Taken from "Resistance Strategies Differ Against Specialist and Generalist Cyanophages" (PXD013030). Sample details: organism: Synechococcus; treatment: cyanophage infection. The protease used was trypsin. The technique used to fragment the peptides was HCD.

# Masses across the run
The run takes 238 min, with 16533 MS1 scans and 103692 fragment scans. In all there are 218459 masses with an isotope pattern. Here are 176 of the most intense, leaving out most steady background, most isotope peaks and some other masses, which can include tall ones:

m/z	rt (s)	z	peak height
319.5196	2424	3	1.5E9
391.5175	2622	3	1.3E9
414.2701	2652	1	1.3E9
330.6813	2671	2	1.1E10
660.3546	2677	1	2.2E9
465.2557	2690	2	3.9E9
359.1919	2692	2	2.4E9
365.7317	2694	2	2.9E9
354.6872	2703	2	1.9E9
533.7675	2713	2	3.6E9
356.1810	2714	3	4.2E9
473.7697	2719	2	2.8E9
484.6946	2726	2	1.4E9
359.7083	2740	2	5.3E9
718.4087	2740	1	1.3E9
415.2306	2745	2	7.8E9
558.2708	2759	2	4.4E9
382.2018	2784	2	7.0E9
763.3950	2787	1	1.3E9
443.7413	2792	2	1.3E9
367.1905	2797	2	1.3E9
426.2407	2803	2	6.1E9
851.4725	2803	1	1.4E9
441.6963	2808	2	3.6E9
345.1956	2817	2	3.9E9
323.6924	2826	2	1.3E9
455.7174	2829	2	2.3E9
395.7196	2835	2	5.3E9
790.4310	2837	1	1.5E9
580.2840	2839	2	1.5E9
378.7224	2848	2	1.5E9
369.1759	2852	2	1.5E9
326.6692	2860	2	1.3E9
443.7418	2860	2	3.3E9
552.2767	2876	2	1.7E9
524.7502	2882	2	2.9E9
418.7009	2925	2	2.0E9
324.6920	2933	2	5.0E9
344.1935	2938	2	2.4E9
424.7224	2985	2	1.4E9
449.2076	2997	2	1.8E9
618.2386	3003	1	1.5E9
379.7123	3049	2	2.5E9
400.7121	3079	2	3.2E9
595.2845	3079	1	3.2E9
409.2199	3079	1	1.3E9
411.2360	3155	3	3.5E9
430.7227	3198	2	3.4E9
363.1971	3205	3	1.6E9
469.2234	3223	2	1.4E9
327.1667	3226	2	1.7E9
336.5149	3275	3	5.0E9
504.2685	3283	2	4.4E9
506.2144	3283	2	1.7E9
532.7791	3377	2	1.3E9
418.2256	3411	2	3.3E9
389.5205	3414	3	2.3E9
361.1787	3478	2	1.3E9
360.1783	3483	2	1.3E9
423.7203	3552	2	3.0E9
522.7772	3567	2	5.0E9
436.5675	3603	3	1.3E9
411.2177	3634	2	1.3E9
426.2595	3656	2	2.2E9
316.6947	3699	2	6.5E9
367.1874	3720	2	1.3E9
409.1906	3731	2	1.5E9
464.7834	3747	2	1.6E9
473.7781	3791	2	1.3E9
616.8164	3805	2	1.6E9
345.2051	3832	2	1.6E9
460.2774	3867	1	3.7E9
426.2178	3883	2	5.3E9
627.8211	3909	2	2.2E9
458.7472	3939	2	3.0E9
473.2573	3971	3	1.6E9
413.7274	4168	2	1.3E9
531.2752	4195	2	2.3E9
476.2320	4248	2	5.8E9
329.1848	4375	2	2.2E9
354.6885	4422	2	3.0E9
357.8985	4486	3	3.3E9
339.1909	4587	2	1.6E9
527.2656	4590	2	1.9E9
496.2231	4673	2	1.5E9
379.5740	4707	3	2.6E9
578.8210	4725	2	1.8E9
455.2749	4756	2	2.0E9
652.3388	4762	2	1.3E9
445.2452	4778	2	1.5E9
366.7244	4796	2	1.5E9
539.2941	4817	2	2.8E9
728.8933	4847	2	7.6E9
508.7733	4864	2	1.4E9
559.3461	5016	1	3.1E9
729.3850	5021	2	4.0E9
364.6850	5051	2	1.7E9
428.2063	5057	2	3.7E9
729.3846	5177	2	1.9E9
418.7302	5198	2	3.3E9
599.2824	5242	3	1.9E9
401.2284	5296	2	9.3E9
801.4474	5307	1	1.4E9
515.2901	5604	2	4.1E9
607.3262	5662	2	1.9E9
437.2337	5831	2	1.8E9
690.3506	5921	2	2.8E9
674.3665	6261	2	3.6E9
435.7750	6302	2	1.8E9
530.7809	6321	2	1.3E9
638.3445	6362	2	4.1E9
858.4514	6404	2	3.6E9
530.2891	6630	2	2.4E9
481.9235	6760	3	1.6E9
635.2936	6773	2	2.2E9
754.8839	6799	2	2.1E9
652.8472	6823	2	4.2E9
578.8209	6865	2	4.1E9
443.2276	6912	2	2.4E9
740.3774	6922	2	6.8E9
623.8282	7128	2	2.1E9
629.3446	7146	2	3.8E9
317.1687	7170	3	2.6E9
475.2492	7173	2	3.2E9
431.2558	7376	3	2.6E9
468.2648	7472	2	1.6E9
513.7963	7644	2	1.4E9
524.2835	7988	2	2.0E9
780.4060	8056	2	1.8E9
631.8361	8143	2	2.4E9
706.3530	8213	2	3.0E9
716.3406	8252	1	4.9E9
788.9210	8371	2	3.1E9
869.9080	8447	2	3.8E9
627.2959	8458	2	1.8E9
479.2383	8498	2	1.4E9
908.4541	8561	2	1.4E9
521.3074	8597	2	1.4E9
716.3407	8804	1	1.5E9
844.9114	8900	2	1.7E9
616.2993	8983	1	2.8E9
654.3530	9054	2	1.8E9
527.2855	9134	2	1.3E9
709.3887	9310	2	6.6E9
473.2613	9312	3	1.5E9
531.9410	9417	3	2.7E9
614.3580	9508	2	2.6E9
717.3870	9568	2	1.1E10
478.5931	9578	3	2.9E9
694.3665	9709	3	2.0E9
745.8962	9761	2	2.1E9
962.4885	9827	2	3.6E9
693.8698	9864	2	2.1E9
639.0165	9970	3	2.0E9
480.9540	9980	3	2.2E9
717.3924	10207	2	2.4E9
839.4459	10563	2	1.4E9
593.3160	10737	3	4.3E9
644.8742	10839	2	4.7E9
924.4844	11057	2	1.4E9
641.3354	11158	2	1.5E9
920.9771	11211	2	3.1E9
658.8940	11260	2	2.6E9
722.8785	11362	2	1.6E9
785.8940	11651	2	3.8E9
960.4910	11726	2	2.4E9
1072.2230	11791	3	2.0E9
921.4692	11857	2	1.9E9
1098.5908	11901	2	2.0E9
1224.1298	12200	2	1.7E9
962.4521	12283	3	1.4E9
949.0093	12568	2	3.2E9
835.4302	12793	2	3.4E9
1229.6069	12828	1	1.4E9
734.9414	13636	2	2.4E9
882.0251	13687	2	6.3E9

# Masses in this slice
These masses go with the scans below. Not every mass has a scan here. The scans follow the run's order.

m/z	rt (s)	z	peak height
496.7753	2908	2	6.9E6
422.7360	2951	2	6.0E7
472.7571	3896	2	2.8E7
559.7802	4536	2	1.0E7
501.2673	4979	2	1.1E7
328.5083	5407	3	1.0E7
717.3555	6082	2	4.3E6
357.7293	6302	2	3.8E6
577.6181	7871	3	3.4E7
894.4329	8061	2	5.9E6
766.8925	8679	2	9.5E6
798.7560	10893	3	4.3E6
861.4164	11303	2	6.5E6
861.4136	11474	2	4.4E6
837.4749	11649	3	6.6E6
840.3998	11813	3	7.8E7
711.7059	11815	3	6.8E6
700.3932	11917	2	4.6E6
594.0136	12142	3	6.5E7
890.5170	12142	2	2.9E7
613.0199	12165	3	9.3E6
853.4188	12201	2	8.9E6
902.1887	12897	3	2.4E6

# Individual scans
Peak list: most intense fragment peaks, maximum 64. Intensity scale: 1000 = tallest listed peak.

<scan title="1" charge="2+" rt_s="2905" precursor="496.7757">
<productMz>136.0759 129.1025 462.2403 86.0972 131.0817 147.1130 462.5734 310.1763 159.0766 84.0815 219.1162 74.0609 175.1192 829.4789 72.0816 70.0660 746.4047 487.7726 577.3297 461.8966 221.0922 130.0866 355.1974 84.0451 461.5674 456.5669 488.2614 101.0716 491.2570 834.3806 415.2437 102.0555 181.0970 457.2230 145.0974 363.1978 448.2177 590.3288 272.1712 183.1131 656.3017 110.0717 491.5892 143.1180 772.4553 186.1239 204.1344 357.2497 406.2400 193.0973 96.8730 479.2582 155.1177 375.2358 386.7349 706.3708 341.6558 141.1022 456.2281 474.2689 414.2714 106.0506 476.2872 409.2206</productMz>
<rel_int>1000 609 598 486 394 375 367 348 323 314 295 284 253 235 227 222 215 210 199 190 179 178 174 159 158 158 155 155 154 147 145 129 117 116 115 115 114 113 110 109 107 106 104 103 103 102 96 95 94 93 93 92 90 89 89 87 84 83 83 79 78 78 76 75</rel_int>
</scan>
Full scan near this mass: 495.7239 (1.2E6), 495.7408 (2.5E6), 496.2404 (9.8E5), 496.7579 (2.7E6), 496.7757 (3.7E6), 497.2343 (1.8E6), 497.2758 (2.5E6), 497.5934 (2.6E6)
Matched peaks: y1 at 147.1130, y3 at 357.2497, y6 at 772.4553, y6(2+) at 386.7349, y7 at 829.4789, y7(2+) at 415.2437, b2 at 221.0922, y1-H2O at 129.1025, y1-NH3 at 130.0866, y7-H2O(2+) at 406.2400, a2 at 193.0973, precursor-H2O(2+) at 487.7726, precursor-NH3(2+) at 488.2614, immonium P at 70.0660, immonium T at 74.0609, immonium E-H2O at 84.0451, immonium K-NH3 at 84.0815, immonium L/I at 86.0972, immonium E at 102.0555, immonium Y at 136.0759
Peptide matches:
* YGTEK(+57.02)PLK (prob. 30%)
* YGTE(+57.02)KPLK (prob. 10%)
These differ only in where the modification sits.

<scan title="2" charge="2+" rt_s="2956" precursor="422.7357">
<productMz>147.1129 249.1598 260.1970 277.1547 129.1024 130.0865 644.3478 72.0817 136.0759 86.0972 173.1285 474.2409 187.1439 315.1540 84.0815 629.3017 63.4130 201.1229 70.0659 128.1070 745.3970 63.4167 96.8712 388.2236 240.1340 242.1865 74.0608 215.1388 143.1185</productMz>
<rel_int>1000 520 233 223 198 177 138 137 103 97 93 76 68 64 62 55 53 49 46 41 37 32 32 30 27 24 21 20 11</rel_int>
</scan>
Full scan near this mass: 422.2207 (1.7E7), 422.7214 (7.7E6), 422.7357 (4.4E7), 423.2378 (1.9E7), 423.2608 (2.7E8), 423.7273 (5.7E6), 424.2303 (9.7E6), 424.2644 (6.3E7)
Matched peaks: y4 at 474.2409, y6 at 644.3478, y7 at 745.3970, b2 at 201.1229, b3-H2O at 240.1340, a2 at 173.1285, immonium V at 72.0817, immonium T at 74.0608, immonium L/I at 86.0972
Peptide matches:
* VTGIANNR (prob. 75%)

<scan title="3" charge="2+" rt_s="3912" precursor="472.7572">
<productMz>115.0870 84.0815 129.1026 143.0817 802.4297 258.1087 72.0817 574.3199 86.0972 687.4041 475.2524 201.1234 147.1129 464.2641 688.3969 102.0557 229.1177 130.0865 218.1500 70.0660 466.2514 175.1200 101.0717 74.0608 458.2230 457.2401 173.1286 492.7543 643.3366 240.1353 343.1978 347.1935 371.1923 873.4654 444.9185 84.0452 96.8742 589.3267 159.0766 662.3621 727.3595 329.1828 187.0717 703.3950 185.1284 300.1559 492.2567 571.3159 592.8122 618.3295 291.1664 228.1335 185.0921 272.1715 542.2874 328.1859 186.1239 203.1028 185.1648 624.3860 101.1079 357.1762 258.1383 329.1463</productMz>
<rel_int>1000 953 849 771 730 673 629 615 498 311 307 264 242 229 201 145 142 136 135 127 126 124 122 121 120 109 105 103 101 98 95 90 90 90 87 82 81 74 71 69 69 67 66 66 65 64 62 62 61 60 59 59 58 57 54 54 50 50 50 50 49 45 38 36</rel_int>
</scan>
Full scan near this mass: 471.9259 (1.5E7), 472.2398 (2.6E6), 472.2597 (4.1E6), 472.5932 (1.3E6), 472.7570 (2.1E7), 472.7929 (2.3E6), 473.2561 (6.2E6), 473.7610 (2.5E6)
Matched peaks: y1 at 147.1129, y2 at 218.1500, y3 at 347.1935, y4 at 475.2524, y5 at 574.3199, y6 at 687.4041, y7 at 802.4297, y8 at 873.4654, b2 at 143.0817, b3 at 258.1087, b4 at 371.1923, b7 at 727.3595, y1-H2O at 129.1026, y1-NH3 at 130.0865, y2-NH3 at 201.1234, y3-H2O at 329.1828, y4-H2O at 457.2401, y4-NH3 at 458.2230, a2 at 115.0870, a4 at 343.1978, AD-CO internal at 159.0766, AD internal at 187.0717, VQ internal at 228.1335, DL internal at 229.1177, ADL internal at 300.1559, DLV internal at 328.1859, QEA internal at 329.1463, VQE internal at 357.1762, immonium V at 72.0817, immonium E-H2O at 84.0452, immonium K-NH3 at 84.0815, immonium L/I at 86.0972, immonium Q at 101.0717, immonium K at 101.1079, immonium E at 102.0557
Peptide matches:
* AADLVQEAK (prob. 99%)

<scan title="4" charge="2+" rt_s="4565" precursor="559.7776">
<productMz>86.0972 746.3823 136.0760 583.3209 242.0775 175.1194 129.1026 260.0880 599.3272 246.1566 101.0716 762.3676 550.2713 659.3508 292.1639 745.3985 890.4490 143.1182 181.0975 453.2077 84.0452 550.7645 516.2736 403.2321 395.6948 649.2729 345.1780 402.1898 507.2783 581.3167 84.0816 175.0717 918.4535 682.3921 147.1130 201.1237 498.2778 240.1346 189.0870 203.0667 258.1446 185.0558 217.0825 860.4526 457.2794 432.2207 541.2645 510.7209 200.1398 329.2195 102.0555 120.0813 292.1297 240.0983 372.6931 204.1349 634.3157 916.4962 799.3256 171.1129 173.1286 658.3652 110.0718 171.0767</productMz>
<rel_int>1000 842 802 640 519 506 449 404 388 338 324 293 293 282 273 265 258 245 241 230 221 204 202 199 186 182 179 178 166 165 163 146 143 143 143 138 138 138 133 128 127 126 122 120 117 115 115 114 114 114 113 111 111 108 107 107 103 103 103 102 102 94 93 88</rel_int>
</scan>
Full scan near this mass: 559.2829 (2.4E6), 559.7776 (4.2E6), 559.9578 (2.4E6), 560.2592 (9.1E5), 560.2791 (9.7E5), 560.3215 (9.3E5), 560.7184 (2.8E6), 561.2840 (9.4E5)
Matched peaks: y1 at 175.1194, y2 at 246.1566, y4 at 432.2207, y6 at 659.3508, y7 at 746.3823, b2 at 203.0667, b3 at 260.0880, b2-H2O at 185.0558, b3-H2O at 242.0775, b6-H2O at 541.2645, a2 at 175.0717, SGL-H2O internal at 240.1346, SGL internal at 258.1446, SGLS internal at 345.1780, immonium Q-NH3 at 84.0452, immonium L/I at 86.0972, immonium Q at 101.0716
Peptide matches:
* DSGLSVQAN(+0.98)AR (prob. 95%)

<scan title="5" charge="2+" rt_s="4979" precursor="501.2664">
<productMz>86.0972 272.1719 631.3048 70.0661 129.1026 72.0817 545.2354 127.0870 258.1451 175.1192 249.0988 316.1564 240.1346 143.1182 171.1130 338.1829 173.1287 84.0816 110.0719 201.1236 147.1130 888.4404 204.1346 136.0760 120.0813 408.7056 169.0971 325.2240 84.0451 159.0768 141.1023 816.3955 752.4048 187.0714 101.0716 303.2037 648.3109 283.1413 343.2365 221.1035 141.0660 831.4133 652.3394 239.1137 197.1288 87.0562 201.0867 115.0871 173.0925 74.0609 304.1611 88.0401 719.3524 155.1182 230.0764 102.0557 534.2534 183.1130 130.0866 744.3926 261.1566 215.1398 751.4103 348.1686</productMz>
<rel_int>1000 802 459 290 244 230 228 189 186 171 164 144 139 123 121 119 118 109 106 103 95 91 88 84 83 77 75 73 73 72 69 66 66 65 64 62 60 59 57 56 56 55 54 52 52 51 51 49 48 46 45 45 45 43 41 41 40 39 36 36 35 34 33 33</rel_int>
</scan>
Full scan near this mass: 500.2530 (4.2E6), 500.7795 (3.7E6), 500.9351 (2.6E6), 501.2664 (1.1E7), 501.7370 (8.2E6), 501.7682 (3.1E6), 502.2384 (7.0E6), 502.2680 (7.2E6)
Matched peaks: y1 at 175.1192, y2 at 304.1611, y4 at 534.2534, y5 at 631.3048, y5(2+) at 316.1564, y6 at 744.3926, y8 at 888.4404, b2 at 171.1130, b3 at 258.1451, b3-H2O at 240.1346, a2 at 143.1182, immonium P at 70.0661, immonium T at 74.0609, immonium E-H2O at 84.0451, immonium L/I at 86.0972, immonium E at 102.0557
Peptide matches:
* LGSLPTEER (prob. 99%)

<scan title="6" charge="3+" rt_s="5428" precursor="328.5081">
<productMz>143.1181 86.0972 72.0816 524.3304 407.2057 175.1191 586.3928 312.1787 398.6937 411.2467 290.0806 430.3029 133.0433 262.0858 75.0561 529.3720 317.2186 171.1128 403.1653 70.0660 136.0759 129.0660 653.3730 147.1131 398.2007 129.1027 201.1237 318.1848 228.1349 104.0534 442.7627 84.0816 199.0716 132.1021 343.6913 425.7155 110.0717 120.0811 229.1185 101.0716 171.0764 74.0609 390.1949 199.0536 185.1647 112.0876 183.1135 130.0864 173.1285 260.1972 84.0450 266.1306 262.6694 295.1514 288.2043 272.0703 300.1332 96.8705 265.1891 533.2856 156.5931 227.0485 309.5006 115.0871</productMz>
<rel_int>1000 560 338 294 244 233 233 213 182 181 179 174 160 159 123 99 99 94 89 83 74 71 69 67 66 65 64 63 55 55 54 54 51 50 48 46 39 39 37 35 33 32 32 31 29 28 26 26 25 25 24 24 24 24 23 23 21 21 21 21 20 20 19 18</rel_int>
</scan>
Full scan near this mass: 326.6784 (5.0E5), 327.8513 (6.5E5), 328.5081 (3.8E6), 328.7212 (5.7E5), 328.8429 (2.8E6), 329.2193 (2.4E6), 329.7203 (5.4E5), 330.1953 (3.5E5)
Matched peaks: y1 at 175.1191, y2 at 312.1787, y2(2+) at 156.5931, y3 at 411.2467, y4 at 524.3304, y4(2+) at 262.6694, y5 at 653.3730, y6(2+) at 407.2057, y7(3+) at 309.5006, b2 at 171.1128, y2-NH3 at 295.1514, y5-H2O(2+) at 318.1848, y6-H2O(2+) at 398.2007, y6-NH3(2+) at 398.6937, a2 at 143.1181, C(+57.02)E-CO internal at 262.0858, C(+57.02)E-H2O internal at 272.0703, C(+57.02)E internal at 290.0806, IC(+57.02)E internal at 403.1653, immonium V at 72.0816, immonium E-H2O at 84.0450, immonium L/I at 86.0972, immonium H at 110.0717, immonium R-NH3 at 112.0876, immonium C(cam) at 133.0433
Peptide matches:
* GIC(+57.02)ELVHR (prob. 99%)
Likely also present: AGVLGLK (2+), giving b2 at 129.0660, y1 at 147.1131, b3 at 228.1349, y2 at 260.1972, y3 at 317.2186, y4 at 430.3029, y5 at 529.3720, y6 at 586.3928

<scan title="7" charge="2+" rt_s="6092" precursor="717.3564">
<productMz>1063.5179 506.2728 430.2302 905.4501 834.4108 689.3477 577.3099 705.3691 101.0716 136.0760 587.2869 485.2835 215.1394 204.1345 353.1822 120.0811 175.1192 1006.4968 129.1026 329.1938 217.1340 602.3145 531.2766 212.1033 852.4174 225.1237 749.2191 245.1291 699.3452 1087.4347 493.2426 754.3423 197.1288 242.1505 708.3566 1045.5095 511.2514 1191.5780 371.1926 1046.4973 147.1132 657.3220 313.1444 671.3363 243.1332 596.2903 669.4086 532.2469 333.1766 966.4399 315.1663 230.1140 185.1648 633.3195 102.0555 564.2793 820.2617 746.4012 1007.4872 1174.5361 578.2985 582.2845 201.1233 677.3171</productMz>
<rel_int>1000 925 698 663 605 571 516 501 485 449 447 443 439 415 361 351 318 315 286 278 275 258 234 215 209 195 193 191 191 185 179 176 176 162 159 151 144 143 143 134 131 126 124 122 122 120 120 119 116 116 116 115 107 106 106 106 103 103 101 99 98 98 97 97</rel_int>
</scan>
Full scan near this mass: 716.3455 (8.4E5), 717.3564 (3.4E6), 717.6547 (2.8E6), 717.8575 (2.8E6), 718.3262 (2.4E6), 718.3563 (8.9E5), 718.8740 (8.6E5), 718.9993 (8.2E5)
Matched peaks: y1 at 175.1192, y4 at 506.2728, y5 at 577.3099, y6 at 705.3691, y7 at 834.4108, y8 at 905.4501, y9 at 1006.4968, y10 at 1063.5179, y11 at 1191.5780, y11(2+) at 596.2903, b2 at 243.1332, b3 at 371.1926, y10-H2O at 1045.5095, y10-NH3 at 1046.4973, y11-H2O(2+) at 587.2869, b2-H2O at 225.1237, b5-H2O at 511.2514, b6-H2O at 582.2845, b10-H2O at 1007.4872, a1 at 102.0555, a2 at 215.1394, precursor-H2O(2+) at 708.3566, GTA-H2O internal at 212.1033, PF-CO internal at 217.1340, GTA internal at 230.1140, LQ internal at 242.1505, PF internal at 245.1291, immonium Q at 101.0716, immonium F at 120.0811
Peptide matches:
* ELQGTAEQAPFSR (prob. 99%)

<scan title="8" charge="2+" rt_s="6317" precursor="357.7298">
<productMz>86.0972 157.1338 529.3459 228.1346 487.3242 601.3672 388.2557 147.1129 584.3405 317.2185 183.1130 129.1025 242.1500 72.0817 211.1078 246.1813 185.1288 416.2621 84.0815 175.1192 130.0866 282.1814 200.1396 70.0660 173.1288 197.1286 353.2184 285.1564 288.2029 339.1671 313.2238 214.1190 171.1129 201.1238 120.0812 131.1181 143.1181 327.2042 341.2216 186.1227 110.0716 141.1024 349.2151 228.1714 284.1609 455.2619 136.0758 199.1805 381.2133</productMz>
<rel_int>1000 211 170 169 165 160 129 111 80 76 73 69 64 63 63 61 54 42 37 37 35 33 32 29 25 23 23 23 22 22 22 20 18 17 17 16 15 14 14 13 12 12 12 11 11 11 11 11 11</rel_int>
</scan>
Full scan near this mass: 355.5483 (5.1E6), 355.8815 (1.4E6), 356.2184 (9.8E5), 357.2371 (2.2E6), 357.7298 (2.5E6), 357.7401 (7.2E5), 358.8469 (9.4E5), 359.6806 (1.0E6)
Matched peaks: y1 at 147.1129, y2 at 246.1813, y3 at 317.2185, y4 at 388.2557, y5 at 487.3242, y6 at 601.3672, b2 at 228.1346, b3 at 327.2042, y1-H2O at 129.1025, y1-NH3 at 130.0866, y2-H2O at 228.1714, y6-NH3 at 584.3405, b2-NH3 at 211.1078, b4-NH3 at 381.2133, a2 at 200.1396, precursor-NH3(2+) at 349.2151, VA-CO internal at 143.1181, VA internal at 171.1129, NV-CO internal at 186.1227, NV internal at 214.1190, VAA internal at 242.1500, NVA internal at 285.1564, VAAV internal at 341.2216, immonium V at 72.0817, immonium K-NH3 at 84.0815, immonium L/I at 86.0972
Peptide matches:
* LNVAAVK (prob. 99%)

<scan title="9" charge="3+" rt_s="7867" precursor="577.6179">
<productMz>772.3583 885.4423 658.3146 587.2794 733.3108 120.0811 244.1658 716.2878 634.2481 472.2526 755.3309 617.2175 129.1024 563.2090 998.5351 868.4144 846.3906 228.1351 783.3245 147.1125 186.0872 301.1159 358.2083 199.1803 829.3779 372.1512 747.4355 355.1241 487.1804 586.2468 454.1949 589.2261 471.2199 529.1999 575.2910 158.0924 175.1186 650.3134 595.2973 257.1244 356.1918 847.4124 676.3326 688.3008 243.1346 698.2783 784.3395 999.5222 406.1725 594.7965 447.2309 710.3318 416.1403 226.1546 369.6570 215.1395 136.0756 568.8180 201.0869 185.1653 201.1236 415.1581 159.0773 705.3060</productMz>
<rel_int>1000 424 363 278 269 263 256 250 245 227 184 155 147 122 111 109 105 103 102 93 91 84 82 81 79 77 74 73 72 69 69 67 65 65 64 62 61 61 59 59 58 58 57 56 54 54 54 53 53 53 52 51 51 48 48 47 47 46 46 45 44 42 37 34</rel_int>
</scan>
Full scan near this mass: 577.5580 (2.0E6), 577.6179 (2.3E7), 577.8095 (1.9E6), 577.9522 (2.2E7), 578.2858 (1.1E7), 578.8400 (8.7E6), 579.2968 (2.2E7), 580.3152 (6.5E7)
Matched peaks: y1 at 147.1125, y2 at 244.1658, y3 at 358.2083, y4 at 472.2526, y5 at 587.2794, y6 at 658.3146, y7 at 772.3583, y8 at 885.4423, y9 at 998.5351, b5 at 563.2090, b6 at 634.2481, b7 at 733.3108, b8 at 846.3906, y1-H2O at 129.1024, y2-H2O at 226.1546, y7-NH3 at 755.3309, y8-NH3 at 868.4144, b6-NH3 at 617.2175, b7-NH3 at 716.2878, b8-NH3 at 829.3779, NA-CO internal at 158.0924, NA internal at 186.0872, IN internal at 228.1351, NAA internal at 257.1244, DNA internal at 301.1159, NAAV internal at 356.1918, DNAA internal at 372.1512, NADN internal at 415.1581, DDNA internal at 416.1403, immonium F at 120.0811
Peptide matches:
* FDDNAAVIINADNNPK (prob. 99%)

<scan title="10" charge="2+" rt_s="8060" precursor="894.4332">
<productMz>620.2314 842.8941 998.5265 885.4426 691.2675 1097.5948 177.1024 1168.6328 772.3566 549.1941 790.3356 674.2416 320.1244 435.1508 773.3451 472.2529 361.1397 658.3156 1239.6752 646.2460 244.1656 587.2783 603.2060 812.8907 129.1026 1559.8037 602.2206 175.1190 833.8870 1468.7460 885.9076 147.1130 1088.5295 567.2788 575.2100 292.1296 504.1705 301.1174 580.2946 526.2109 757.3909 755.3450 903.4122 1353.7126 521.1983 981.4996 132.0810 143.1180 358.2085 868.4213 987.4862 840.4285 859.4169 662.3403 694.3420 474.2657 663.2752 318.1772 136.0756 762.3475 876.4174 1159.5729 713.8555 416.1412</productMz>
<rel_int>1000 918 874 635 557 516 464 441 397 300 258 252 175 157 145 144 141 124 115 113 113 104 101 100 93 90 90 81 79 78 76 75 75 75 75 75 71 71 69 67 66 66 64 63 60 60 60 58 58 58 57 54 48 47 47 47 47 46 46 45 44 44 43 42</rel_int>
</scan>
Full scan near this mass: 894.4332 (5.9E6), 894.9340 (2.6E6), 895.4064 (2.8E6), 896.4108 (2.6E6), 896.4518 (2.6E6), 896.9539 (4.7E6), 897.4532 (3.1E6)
Matched peaks: y1 at 147.1130, y2 at 244.1656, y3 at 358.2085, y4 at 472.2529, y5 at 587.2783, y6 at 658.3156, y7 at 772.3566, y8 at 885.4426, y9 at 998.5265, y10 at 1097.5948, y11 at 1168.6328, y12 at 1239.6752, y13 at 1353.7126, y14 at 1468.7460, b2 at 320.1244, b3 at 435.1508, b4 at 549.1941, b5 at 620.2314, b6 at 691.2675, b7 at 790.3356, b8 at 903.4122, y1-H2O at 129.1026, y8-NH3 at 868.4213, y9-NH3 at 981.4996, b5-H2O at 602.2206, b5-NH3 at 603.2060, b6-NH3 at 674.2416, a1 at 177.1024, a2 at 292.1296, a4 at 521.1983, a6 at 663.2752, DDNA internal at 416.1412
Peptide matches:
* (+57.02)-FDDNAAVIINADNNPK (prob. 40%)
* FD(+57.02)DNAAVIINADNNPK (prob. 25%)
These differ only in where the modification sits.

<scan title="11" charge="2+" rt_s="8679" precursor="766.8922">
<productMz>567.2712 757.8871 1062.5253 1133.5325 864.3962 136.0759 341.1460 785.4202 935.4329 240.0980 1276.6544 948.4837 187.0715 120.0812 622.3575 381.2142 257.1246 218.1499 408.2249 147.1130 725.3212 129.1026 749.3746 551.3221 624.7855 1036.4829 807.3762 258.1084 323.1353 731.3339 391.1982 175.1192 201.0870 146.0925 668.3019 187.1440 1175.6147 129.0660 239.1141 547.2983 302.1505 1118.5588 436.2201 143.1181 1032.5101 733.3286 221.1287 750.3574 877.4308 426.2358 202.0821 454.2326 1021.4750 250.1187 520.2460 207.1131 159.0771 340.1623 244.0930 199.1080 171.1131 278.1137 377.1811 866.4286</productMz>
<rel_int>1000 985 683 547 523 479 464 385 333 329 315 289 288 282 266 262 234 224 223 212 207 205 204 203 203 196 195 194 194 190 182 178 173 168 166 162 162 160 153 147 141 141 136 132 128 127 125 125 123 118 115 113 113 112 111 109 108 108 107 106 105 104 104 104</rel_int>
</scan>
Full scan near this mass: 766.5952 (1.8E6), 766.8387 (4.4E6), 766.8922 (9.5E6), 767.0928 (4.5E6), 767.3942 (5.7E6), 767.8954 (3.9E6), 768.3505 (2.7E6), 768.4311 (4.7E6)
Matched peaks: y1 at 147.1130, y2 at 218.1499, y3 at 381.2142, y5 at 551.3221, y6 at 622.3575, y7 at 785.4202, y8 at 948.4837, y9 at 1062.5253, y10 at 1175.6147, y11 at 1276.6544, b2 at 257.1246, y1-H2O at 129.1026, b2-H2O at 239.1141, b2-NH3 at 240.0980, b3-H2O at 340.1623, b3-NH3 at 341.1460, b4-NH3 at 454.2326, b6-NH3 at 731.3339, b9-H2O at 1021.4750, precursor-H2O(2+) at 757.8871, AG internal at 129.0660, GL-CO internal at 143.1181, GL internal at 171.1131, NY-CO internal at 250.1187, NY internal at 278.1137, INY internal at 391.1982, immonium Y at 136.0759
Peptide matches:
* QQTINYYAGLYAK (prob. 99%)

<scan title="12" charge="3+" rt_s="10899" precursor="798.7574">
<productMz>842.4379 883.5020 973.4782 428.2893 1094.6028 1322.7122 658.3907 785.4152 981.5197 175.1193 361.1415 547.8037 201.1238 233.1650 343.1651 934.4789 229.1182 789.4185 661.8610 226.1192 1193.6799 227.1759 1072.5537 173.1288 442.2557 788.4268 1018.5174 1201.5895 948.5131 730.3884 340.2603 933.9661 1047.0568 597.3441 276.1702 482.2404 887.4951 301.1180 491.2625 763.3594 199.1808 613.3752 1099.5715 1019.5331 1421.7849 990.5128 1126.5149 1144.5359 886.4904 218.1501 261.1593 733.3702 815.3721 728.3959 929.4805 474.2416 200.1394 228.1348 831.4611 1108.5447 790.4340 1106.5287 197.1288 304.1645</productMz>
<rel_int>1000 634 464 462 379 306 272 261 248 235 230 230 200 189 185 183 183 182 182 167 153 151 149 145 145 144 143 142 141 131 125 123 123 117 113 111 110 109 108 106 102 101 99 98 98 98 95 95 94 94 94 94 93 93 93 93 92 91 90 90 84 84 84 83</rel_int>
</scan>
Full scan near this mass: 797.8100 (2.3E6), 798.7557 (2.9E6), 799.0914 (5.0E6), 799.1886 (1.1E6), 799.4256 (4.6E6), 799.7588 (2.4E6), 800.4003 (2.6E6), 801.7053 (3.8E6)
Matched peaks: y2 at 218.1501, y4 at 428.2893, y6 at 613.3752, y7 at 728.3959, y8 at 785.4152, y9 at 842.4379, y10 at 973.4782, y11 at 1072.5537, y12 at 1201.5895, b2 at 261.1593, b8 at 981.5197, b8(2+) at 491.2625, b9 at 1094.6028, b9(2+) at 547.8037, b10 at 1193.6799, b10(2+) at 597.3441, b11 at 1322.7122, b11(2+) at 661.8610, b12 at 1421.7849, y2-H2O at 200.1394, y2-NH3 at 201.1238, a2 at 233.1650, QV internal at 228.1348, VE internal at 229.1182, DNA internal at 301.1180
Peptide matches:
* FIQVVHEQLVEVMGGDNAPLAK (prob. 99%)

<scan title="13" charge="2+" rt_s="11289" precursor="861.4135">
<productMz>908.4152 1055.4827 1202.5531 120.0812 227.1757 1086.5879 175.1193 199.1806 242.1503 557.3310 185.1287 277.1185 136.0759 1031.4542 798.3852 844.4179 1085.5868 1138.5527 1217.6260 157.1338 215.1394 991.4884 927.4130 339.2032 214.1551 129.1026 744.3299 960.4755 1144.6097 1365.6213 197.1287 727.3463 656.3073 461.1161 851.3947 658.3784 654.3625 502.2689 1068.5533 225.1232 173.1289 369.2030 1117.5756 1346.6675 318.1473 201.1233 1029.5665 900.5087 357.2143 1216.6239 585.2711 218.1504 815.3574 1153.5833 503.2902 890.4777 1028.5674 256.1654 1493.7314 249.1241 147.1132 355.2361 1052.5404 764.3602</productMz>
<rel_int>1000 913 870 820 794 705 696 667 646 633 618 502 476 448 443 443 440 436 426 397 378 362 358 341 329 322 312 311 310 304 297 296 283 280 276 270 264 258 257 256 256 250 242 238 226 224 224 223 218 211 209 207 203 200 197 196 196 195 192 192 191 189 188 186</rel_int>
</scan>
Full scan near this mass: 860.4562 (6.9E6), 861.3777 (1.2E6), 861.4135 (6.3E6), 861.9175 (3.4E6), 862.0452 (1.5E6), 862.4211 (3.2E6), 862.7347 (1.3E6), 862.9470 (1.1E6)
Matched peaks: y1 at 175.1193, y6 at 764.3602, y7 at 851.3947, y8 at 908.4152, y9 at 1055.4827, y10 at 1202.5531, y11 at 1365.6213, b2 at 185.1287, b3 at 256.1654, b4 at 357.2143, y8-CH4SO at 844.4179, y9-CH4SO at 991.4884, y10-CH4SO at 1138.5527, b4-H2O at 339.2032, b5-H2O at 502.2689, a2 at 157.1338, immonium F at 120.0812, immonium Y at 136.0759
Peptide matches:
* ALATYFFGSEEAM(+15.99)IR (prob. 99%)
Likely also present: ILFEMGGAEITPEIAK (2+), giving y1 at 147.1132, y2 at 218.1504, b2 at 227.1757, b4 at 503.2902, y5 at 557.3310, y6 at 658.3784, y8 at 900.5087, y10 at 1028.5674, y11 at 1085.5868, y12 at 1216.6239

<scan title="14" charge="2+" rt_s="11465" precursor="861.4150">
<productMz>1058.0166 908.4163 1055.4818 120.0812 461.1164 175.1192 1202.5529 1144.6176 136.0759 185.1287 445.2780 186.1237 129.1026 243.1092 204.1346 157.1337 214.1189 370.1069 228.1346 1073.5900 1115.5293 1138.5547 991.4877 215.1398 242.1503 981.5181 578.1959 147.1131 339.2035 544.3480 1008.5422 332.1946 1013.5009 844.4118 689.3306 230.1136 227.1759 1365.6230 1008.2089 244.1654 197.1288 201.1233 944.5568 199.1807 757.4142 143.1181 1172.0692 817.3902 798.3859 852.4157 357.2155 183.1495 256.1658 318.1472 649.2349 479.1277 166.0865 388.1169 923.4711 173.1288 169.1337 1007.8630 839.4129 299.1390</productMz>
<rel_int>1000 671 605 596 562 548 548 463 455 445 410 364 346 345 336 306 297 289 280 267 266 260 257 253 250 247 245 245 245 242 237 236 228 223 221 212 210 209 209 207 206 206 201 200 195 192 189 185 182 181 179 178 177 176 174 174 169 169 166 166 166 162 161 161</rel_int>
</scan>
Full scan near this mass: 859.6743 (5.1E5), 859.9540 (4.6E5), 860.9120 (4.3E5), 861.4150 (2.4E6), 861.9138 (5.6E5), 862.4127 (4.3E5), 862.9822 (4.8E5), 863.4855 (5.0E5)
Same precursor as scan 13, but 3 min later. Recurring here: that scan's b2, b3, b4, y1, y8, y9, y10 and y11.
Matched peaks: y1 at 175.1192, y8 at 908.4163, y9 at 1055.4818, y10 at 1202.5529, y11 at 1365.6230, b2 at 185.1287, b3 at 256.1658, b4 at 357.2155, y8-CH4SO at 844.4118, y9-CH4SO at 991.4877, y10-CH4SO at 1138.5547, y14-NH3(2+) at 817.3902, b4-H2O at 339.2035, a2 at 157.1337, precursor-H2O(2+) at 852.4157, immonium F at 120.0812, immonium Y at 136.0759
Peptide matches:
* ALATYFFGSEEAM(+15.99)IR (prob. 99%)

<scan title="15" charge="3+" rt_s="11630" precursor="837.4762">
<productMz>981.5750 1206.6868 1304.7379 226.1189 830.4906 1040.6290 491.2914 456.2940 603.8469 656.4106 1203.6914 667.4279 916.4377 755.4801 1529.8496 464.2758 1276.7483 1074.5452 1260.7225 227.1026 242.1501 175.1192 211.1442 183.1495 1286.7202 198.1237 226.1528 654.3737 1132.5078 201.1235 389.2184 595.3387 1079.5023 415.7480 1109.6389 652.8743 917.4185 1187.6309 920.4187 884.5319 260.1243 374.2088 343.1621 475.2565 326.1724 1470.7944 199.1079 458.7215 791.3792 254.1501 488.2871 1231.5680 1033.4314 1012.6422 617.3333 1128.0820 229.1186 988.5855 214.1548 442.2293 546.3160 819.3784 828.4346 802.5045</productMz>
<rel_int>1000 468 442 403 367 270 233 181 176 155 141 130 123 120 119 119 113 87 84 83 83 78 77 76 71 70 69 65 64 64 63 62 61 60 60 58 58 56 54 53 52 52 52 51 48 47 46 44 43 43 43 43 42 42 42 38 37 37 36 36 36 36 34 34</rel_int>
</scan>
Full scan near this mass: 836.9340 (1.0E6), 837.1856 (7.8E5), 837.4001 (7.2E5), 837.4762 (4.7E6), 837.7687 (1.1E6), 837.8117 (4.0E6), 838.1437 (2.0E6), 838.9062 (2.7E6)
Matched peaks: y1 at 175.1192, y4 at 456.2940, y6 at 656.4106, y7 at 755.4801, y9 at 981.5750, y9(2+) at 491.2914, y10 at 1109.6389, y11 at 1206.6868, y11(2+) at 603.8469, y12(2+) at 654.3737, y13 at 1470.7944, b6 at 667.4279, b7 at 830.4906, b7(2+) at 415.7480, b8(2+) at 464.2758, b9 at 1040.6290, b10 at 1203.6914, b11 at 1304.7379, b11(2+) at 652.8743, b13 at 1529.8496, y10-H2O(2+) at 546.3160, y11-NH3(2+) at 595.3387, b11-H2O at 1286.7202, a11 at 1276.7483, PI-CO internal at 183.1495, PQ-CO internal at 198.1237, TP internal at 199.1079, SI internal at 201.1235, PI internal at 211.1442, QI-CO internal at 214.1548, PQ internal at 226.1189, PE internal at 227.1026, EV internal at 229.1186, QI internal at 242.1501, PEV internal at 326.1724, LYP internal at 374.2088, PIYT internal at 475.2565
Peptide matches:
* RVGQILYPIYTPQPEVSIPALR (prob. 99%)

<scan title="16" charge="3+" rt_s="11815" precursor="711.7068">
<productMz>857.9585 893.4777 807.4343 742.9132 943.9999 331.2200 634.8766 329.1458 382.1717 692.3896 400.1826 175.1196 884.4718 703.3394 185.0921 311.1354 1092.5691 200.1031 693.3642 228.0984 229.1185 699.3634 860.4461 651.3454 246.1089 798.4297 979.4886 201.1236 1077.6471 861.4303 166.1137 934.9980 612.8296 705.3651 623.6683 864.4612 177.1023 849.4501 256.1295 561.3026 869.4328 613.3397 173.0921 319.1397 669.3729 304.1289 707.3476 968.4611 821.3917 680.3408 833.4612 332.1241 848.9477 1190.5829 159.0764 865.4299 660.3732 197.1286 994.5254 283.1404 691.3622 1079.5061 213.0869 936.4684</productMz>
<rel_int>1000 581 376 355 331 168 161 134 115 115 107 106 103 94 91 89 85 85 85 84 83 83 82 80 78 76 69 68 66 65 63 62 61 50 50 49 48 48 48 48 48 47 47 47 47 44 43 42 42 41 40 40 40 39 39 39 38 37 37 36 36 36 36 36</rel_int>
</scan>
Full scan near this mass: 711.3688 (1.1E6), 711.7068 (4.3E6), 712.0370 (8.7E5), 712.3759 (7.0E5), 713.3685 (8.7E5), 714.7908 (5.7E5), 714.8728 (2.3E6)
Matched peaks: y1 at 175.1196, y2 at 331.2200, y2(2+) at 166.1137, y12(2+) at 634.8766, y13(2+) at 692.3896, y14(2+) at 742.9132, y15(2+) at 807.4343, y16(2+) at 857.9585, y17(2+) at 893.4777, y18(2+) at 943.9999, y19(2+) at 994.5254, b3 at 246.1089, b20(2+) at 979.4886, y7-NH3 at 798.4297, y16-H2O(2+) at 848.9477, y16-NH3(2+) at 849.4501, y17-H2O(2+) at 884.4718, y18-H2O(2+) at 934.9980, b3-H2O at 228.0984, b4-H2O at 329.1458, b5-H2O at 400.1826, precursor-H2O(3+) at 705.3651, GT internal at 159.0764, TA internal at 173.0921, AQ internal at 200.1031, DL-CO internal at 201.1236, DL internal at 229.1185
Peptide matches:
* SGTTATETDLAGLVAQAVDRR picked at isotope +1 (prob. 99%)

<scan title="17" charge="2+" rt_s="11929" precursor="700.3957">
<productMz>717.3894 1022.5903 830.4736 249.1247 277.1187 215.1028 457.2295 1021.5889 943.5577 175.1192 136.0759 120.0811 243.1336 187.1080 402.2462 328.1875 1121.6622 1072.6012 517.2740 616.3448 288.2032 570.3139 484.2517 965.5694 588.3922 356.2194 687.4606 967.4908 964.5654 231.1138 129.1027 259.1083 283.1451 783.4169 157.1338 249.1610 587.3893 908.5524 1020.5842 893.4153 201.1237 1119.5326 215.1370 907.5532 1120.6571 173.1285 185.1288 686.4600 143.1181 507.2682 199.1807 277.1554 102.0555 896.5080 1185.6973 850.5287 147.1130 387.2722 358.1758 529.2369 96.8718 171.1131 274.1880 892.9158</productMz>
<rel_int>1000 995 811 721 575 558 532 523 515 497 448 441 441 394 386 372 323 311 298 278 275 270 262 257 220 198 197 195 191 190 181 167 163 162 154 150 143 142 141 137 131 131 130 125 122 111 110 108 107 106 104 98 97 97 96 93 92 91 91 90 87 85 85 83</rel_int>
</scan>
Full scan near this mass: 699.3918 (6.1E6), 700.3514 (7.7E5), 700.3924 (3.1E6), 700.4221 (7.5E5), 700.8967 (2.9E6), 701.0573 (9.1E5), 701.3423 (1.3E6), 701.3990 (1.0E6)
Matched peaks: y1 at 175.1192, y4 at 402.2462, y5 at 517.2740, y6 at 616.3448, y7 at 717.3894, y8 at 830.4736, y9 at 943.5577, y10 at 1072.6012, b2 at 215.1028, b3 at 328.1875, b4 at 457.2295, b5 at 570.3139, a2 at 187.1080, LEL internal at 356.2194, immonium E at 102.0555
Peptide matches:
* DVLELITVDGVAR (prob. 99%)

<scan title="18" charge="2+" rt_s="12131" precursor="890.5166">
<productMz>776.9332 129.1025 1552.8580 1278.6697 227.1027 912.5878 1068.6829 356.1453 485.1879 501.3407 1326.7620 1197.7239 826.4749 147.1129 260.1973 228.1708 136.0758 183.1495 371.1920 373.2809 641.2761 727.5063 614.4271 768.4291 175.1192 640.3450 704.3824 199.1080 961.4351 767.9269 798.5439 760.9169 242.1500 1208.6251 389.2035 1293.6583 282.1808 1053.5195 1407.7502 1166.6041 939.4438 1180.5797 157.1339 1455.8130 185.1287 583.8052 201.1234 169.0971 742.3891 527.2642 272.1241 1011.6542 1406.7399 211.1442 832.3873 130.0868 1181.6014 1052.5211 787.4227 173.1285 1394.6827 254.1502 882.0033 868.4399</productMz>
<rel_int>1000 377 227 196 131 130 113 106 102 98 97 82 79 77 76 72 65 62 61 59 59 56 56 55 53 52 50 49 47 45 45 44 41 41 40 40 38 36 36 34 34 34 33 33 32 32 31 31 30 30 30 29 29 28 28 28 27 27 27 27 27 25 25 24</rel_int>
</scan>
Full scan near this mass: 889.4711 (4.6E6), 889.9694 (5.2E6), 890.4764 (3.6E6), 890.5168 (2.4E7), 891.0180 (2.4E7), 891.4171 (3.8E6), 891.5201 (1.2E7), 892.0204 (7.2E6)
Matched peaks: y1 at 147.1129, y2 at 260.1973, y3 at 373.2809, y4 at 501.3407, y5 at 614.4271, y6 at 727.5063, y7 at 798.5439, y8 at 912.5878, y9 at 1011.6542, y10 at 1068.6829, y11 at 1197.7239, y12 at 1326.7620, y13 at 1455.8130, y14 at 1552.8580, y14(2+) at 776.9332, y15(2+) at 826.4749, b2 at 228.1708, b8 at 868.4399, b10 at 1053.5195, b10(2+) at 527.2642, b11 at 1166.6041, b11(2+) at 583.8052, b12(2+) at 640.3450, b13 at 1407.7502, b13(2+) at 704.3824, b14(2+) at 760.9169, y1-H2O at 129.1025, y1-NH3 at 130.0868, y14-H2O(2+) at 767.9269, b2-NH3 at 211.1442, precursor-NH3(2+) at 882.0033, AL-CO internal at 157.1339, AL internal at 185.1287, PE-CO internal at 199.1080, PE internal at 227.1027, IQ internal at 242.1500, PEE internal at 356.1453, PEEE internal at 485.1879, PEEEGV internal at 641.2761, y14-H2O(2+)+i at 768.4291
Peptide matches:
* KVPEEEGVNALIQLIK (prob. 99%)

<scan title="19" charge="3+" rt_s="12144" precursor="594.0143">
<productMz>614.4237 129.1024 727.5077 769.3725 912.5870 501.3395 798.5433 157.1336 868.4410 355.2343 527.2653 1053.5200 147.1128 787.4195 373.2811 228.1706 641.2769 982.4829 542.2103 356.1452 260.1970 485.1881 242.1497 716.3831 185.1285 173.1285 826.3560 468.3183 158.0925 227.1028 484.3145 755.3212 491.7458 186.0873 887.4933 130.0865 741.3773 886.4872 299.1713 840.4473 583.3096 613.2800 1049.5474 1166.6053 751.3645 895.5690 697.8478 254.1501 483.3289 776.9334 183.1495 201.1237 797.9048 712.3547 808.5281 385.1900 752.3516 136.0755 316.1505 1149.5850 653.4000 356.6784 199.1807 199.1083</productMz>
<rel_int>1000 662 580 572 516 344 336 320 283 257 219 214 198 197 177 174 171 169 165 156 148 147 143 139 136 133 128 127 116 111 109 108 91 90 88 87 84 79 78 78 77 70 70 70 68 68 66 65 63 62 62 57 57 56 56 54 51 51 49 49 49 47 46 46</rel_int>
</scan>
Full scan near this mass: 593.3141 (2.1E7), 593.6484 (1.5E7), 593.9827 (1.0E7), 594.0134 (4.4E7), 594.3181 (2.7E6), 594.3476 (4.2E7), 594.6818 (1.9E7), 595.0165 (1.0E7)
Same neutral mass as scan 18, at another charge and at about the same time. The peaks in common include scan 18's y2, y3, y4, y5, y6, y7, y8 and y14(2+).
Matched peaks: y1 at 147.1128, y2 at 260.1970, y3 at 373.2811, y4 at 501.3395, y5 at 614.4237, y6 at 727.5077, y7 at 798.5433, y8 at 912.5870, y14(2+) at 776.9334, b2 at 228.1706, b5 at 583.3096, b6 at 712.3547, b6(2+) at 356.6784, b7 at 769.3725, b7(2+) at 385.1900, b8 at 868.4410, b9 at 982.4829, b9(2+) at 491.7458, b10 at 1053.5200, b10(2+) at 527.2653, b11 at 1166.6053, y1-H2O at 129.1024, y1-NH3 at 130.0865, y4-H2O at 483.3289, y4-NH3 at 484.3145, y8-NH3 at 895.5690, b7-H2O at 751.3645, b7-NH3 at 752.3516, b11-NH3 at 1149.5850, a7 at 741.3773, a8 at 840.4473, NA-CO internal at 158.0925, NA internal at 186.0873, PE-CO internal at 199.1083, PE internal at 227.1028, IQ internal at 242.1497, NAL internal at 299.1713, LIQ internal at 355.2343, PEE internal at 356.1452, LIQL internal at 468.3183, PEEE internal at 485.1881, PEEEG internal at 542.2103, PEEEGV internal at 641.2769
Peptide matches:
* KVPEEEGVNALIQLIK (prob. 99%)
Likely also present: ALSIDAGTYVAGFSHLR (3+), giving b2 at 185.1285, y6 at 716.3831, y7 at 787.4195, y8 at 886.4872, y9 at 1049.5474

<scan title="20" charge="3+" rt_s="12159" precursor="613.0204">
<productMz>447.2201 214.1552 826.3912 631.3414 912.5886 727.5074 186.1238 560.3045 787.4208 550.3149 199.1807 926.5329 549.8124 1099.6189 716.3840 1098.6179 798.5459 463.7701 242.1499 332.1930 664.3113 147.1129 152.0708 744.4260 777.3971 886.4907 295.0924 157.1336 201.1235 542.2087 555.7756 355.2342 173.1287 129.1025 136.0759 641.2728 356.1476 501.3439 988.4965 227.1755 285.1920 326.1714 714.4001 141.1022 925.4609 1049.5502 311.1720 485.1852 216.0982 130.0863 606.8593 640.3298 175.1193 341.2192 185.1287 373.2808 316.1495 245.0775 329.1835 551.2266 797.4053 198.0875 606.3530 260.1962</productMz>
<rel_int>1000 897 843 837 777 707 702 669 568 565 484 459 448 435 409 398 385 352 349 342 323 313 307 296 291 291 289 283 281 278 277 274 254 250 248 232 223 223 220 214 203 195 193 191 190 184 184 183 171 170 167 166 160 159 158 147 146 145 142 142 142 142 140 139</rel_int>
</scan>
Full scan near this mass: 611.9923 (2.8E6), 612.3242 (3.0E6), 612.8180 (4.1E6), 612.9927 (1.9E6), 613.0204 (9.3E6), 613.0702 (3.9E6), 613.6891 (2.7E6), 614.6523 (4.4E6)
Matched peaks: y1 at 147.1129, y2 at 260.1962, y3 at 373.2808, y4 at 501.3439, y6 at 727.5074, y7 at 798.5459, y8 at 912.5886, b1 at 186.1238, b2 at 285.1920, b5 at 640.3298, b7 at 826.3912, b8 at 925.4609, b10(2+) at 555.7756, y1-H2O at 129.1025, y1-NH3 at 130.0863, VPE internal at 326.1714, LIQ internal at 355.2342, PEE internal at 356.1476, PEEE internal at 485.1852, PEEEG internal at 542.2087, PEEEGV internal at 641.2728
Peptide matches:
* (+57.02)-KVPEEEGVNALIQLIK (prob. 50%)
* K(+57.02)VPEEEGVNALIQLIK (prob. 40%)
These differ only in where the modification sits.

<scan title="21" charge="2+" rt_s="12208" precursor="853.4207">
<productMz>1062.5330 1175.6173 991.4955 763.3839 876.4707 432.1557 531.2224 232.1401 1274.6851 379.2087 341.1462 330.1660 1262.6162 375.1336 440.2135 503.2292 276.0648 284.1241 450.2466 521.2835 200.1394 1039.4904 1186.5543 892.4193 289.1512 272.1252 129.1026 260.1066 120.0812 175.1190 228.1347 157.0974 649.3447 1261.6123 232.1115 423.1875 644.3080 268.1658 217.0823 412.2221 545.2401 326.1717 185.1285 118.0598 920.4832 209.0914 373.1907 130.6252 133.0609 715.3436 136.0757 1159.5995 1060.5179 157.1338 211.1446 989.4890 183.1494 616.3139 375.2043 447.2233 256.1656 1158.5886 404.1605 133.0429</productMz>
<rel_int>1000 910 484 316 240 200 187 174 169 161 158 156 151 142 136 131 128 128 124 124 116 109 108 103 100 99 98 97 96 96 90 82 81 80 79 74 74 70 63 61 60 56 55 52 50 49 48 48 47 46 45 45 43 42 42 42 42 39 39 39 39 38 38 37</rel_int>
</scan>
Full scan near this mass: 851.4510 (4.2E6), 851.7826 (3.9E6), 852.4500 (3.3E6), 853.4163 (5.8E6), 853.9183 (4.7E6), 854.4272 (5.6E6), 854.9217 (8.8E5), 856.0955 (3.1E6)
Relative to scan 13, the neutral mass is about 15.99 Da lighter. Recurring here: that scan's b2, b3 and y1. Moved by the same mass: that scan's y8 to 892.4193, y9 to 1039.4904, y10 to 1186.5543.
Matched peaks: y1 at 175.1190, y8 at 892.4193, y9 at 1039.4904, y10 at 1186.5543, b2 at 185.1285, b3 at 256.1656, a2 at 157.1338, immonium F at 120.0812, immonium Y at 136.0757
Peptide matches:
* ALATYFFGSEEAMIR (prob. 90%)

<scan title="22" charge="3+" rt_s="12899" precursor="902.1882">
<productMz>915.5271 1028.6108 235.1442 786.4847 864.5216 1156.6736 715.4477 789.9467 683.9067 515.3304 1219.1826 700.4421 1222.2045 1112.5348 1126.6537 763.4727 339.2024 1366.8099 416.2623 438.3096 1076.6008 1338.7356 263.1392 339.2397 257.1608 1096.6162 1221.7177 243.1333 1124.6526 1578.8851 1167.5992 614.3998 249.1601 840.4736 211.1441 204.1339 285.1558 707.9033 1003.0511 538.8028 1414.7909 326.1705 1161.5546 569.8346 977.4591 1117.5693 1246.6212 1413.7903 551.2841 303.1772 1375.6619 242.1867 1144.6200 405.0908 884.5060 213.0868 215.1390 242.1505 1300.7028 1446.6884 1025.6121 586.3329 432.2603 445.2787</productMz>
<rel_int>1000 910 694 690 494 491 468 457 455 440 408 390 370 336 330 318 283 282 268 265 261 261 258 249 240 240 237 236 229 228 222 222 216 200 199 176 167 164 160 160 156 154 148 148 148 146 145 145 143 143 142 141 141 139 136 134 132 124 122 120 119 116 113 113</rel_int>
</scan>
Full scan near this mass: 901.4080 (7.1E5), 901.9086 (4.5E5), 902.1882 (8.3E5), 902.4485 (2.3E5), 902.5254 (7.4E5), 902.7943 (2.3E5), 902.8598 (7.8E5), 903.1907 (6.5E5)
Matched peaks: y2 at 303.1772, y3 at 416.2623, y4 at 515.3304, y5 at 614.3998, y6 at 715.4477, y7 at 786.4847, y8 at 915.5271, y9 at 1028.6108, y10 at 1156.6736, y12 at 1366.8099, y12(2+) at 683.9067, y14 at 1578.8851, y14(2+) at 789.9467, y15(2+) at 840.4736, y18(2+) at 1003.0511, b2 at 263.1392, b6 at 700.4421, b9 at 1025.6121, b10 at 1126.6537, b12 at 1338.7356, y10-H2O(2+) at 569.8346, a2 at 235.1442, PL internal at 211.1441, PD internal at 213.0868, LE-CO internal at 215.1390, LQ internal at 242.1505, LK internal at 242.1867, LE internal at 243.1333, VPE internal at 326.1705, PLQ internal at 339.2024, PLK internal at 339.2397, VPLK internal at 438.3096, PDPLQ internal at 551.2841
Peptide matches:
* YVPLKVPEVTPDPLQLEATVVLQR (prob. 90%)

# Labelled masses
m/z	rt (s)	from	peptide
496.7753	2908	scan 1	YGTEK(+57.02)PLK (only a guess)
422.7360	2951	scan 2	VTGIANNR (uncertain)
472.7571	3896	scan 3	AADLVQEAK
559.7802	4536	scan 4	DSGLSVQAN(+0.98)AR
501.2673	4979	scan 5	LGSLPTEER
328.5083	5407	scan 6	GIC(+57.02)ELVHR
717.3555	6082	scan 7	ELQGTAEQAPFSR
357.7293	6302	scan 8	LNVAAVK
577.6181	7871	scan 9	FDDNAAVIINADNNPK
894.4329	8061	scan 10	(+57.02)-FDDNAAVIINADNNPK (only a guess)
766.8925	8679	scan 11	QQTINYYAGLYAK
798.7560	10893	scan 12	FIQVVHEQLVEVMGGDNAPLAK
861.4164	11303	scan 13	ALATYFFGSEEAM(+15.99)IR
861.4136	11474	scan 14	ALATYFFGSEEAM(+15.99)IR
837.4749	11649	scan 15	RVGQILYPIYTPQPEVSIPALR
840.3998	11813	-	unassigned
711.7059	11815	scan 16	SGTTATETDLAGLVAQAVDRR picked at isotope +1
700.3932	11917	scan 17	DVLELITVDGVAR
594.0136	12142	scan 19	KVPEEEGVNALIQLIK
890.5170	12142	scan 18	KVPEEEGVNALIQLIK
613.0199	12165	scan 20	(+57.02)-KVPEEEGVNALIQLIK (site uncertain)
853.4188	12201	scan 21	ALATYFFGSEEAMIR
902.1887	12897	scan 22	YVPLKVPEVTPDPLQLEATVVLQR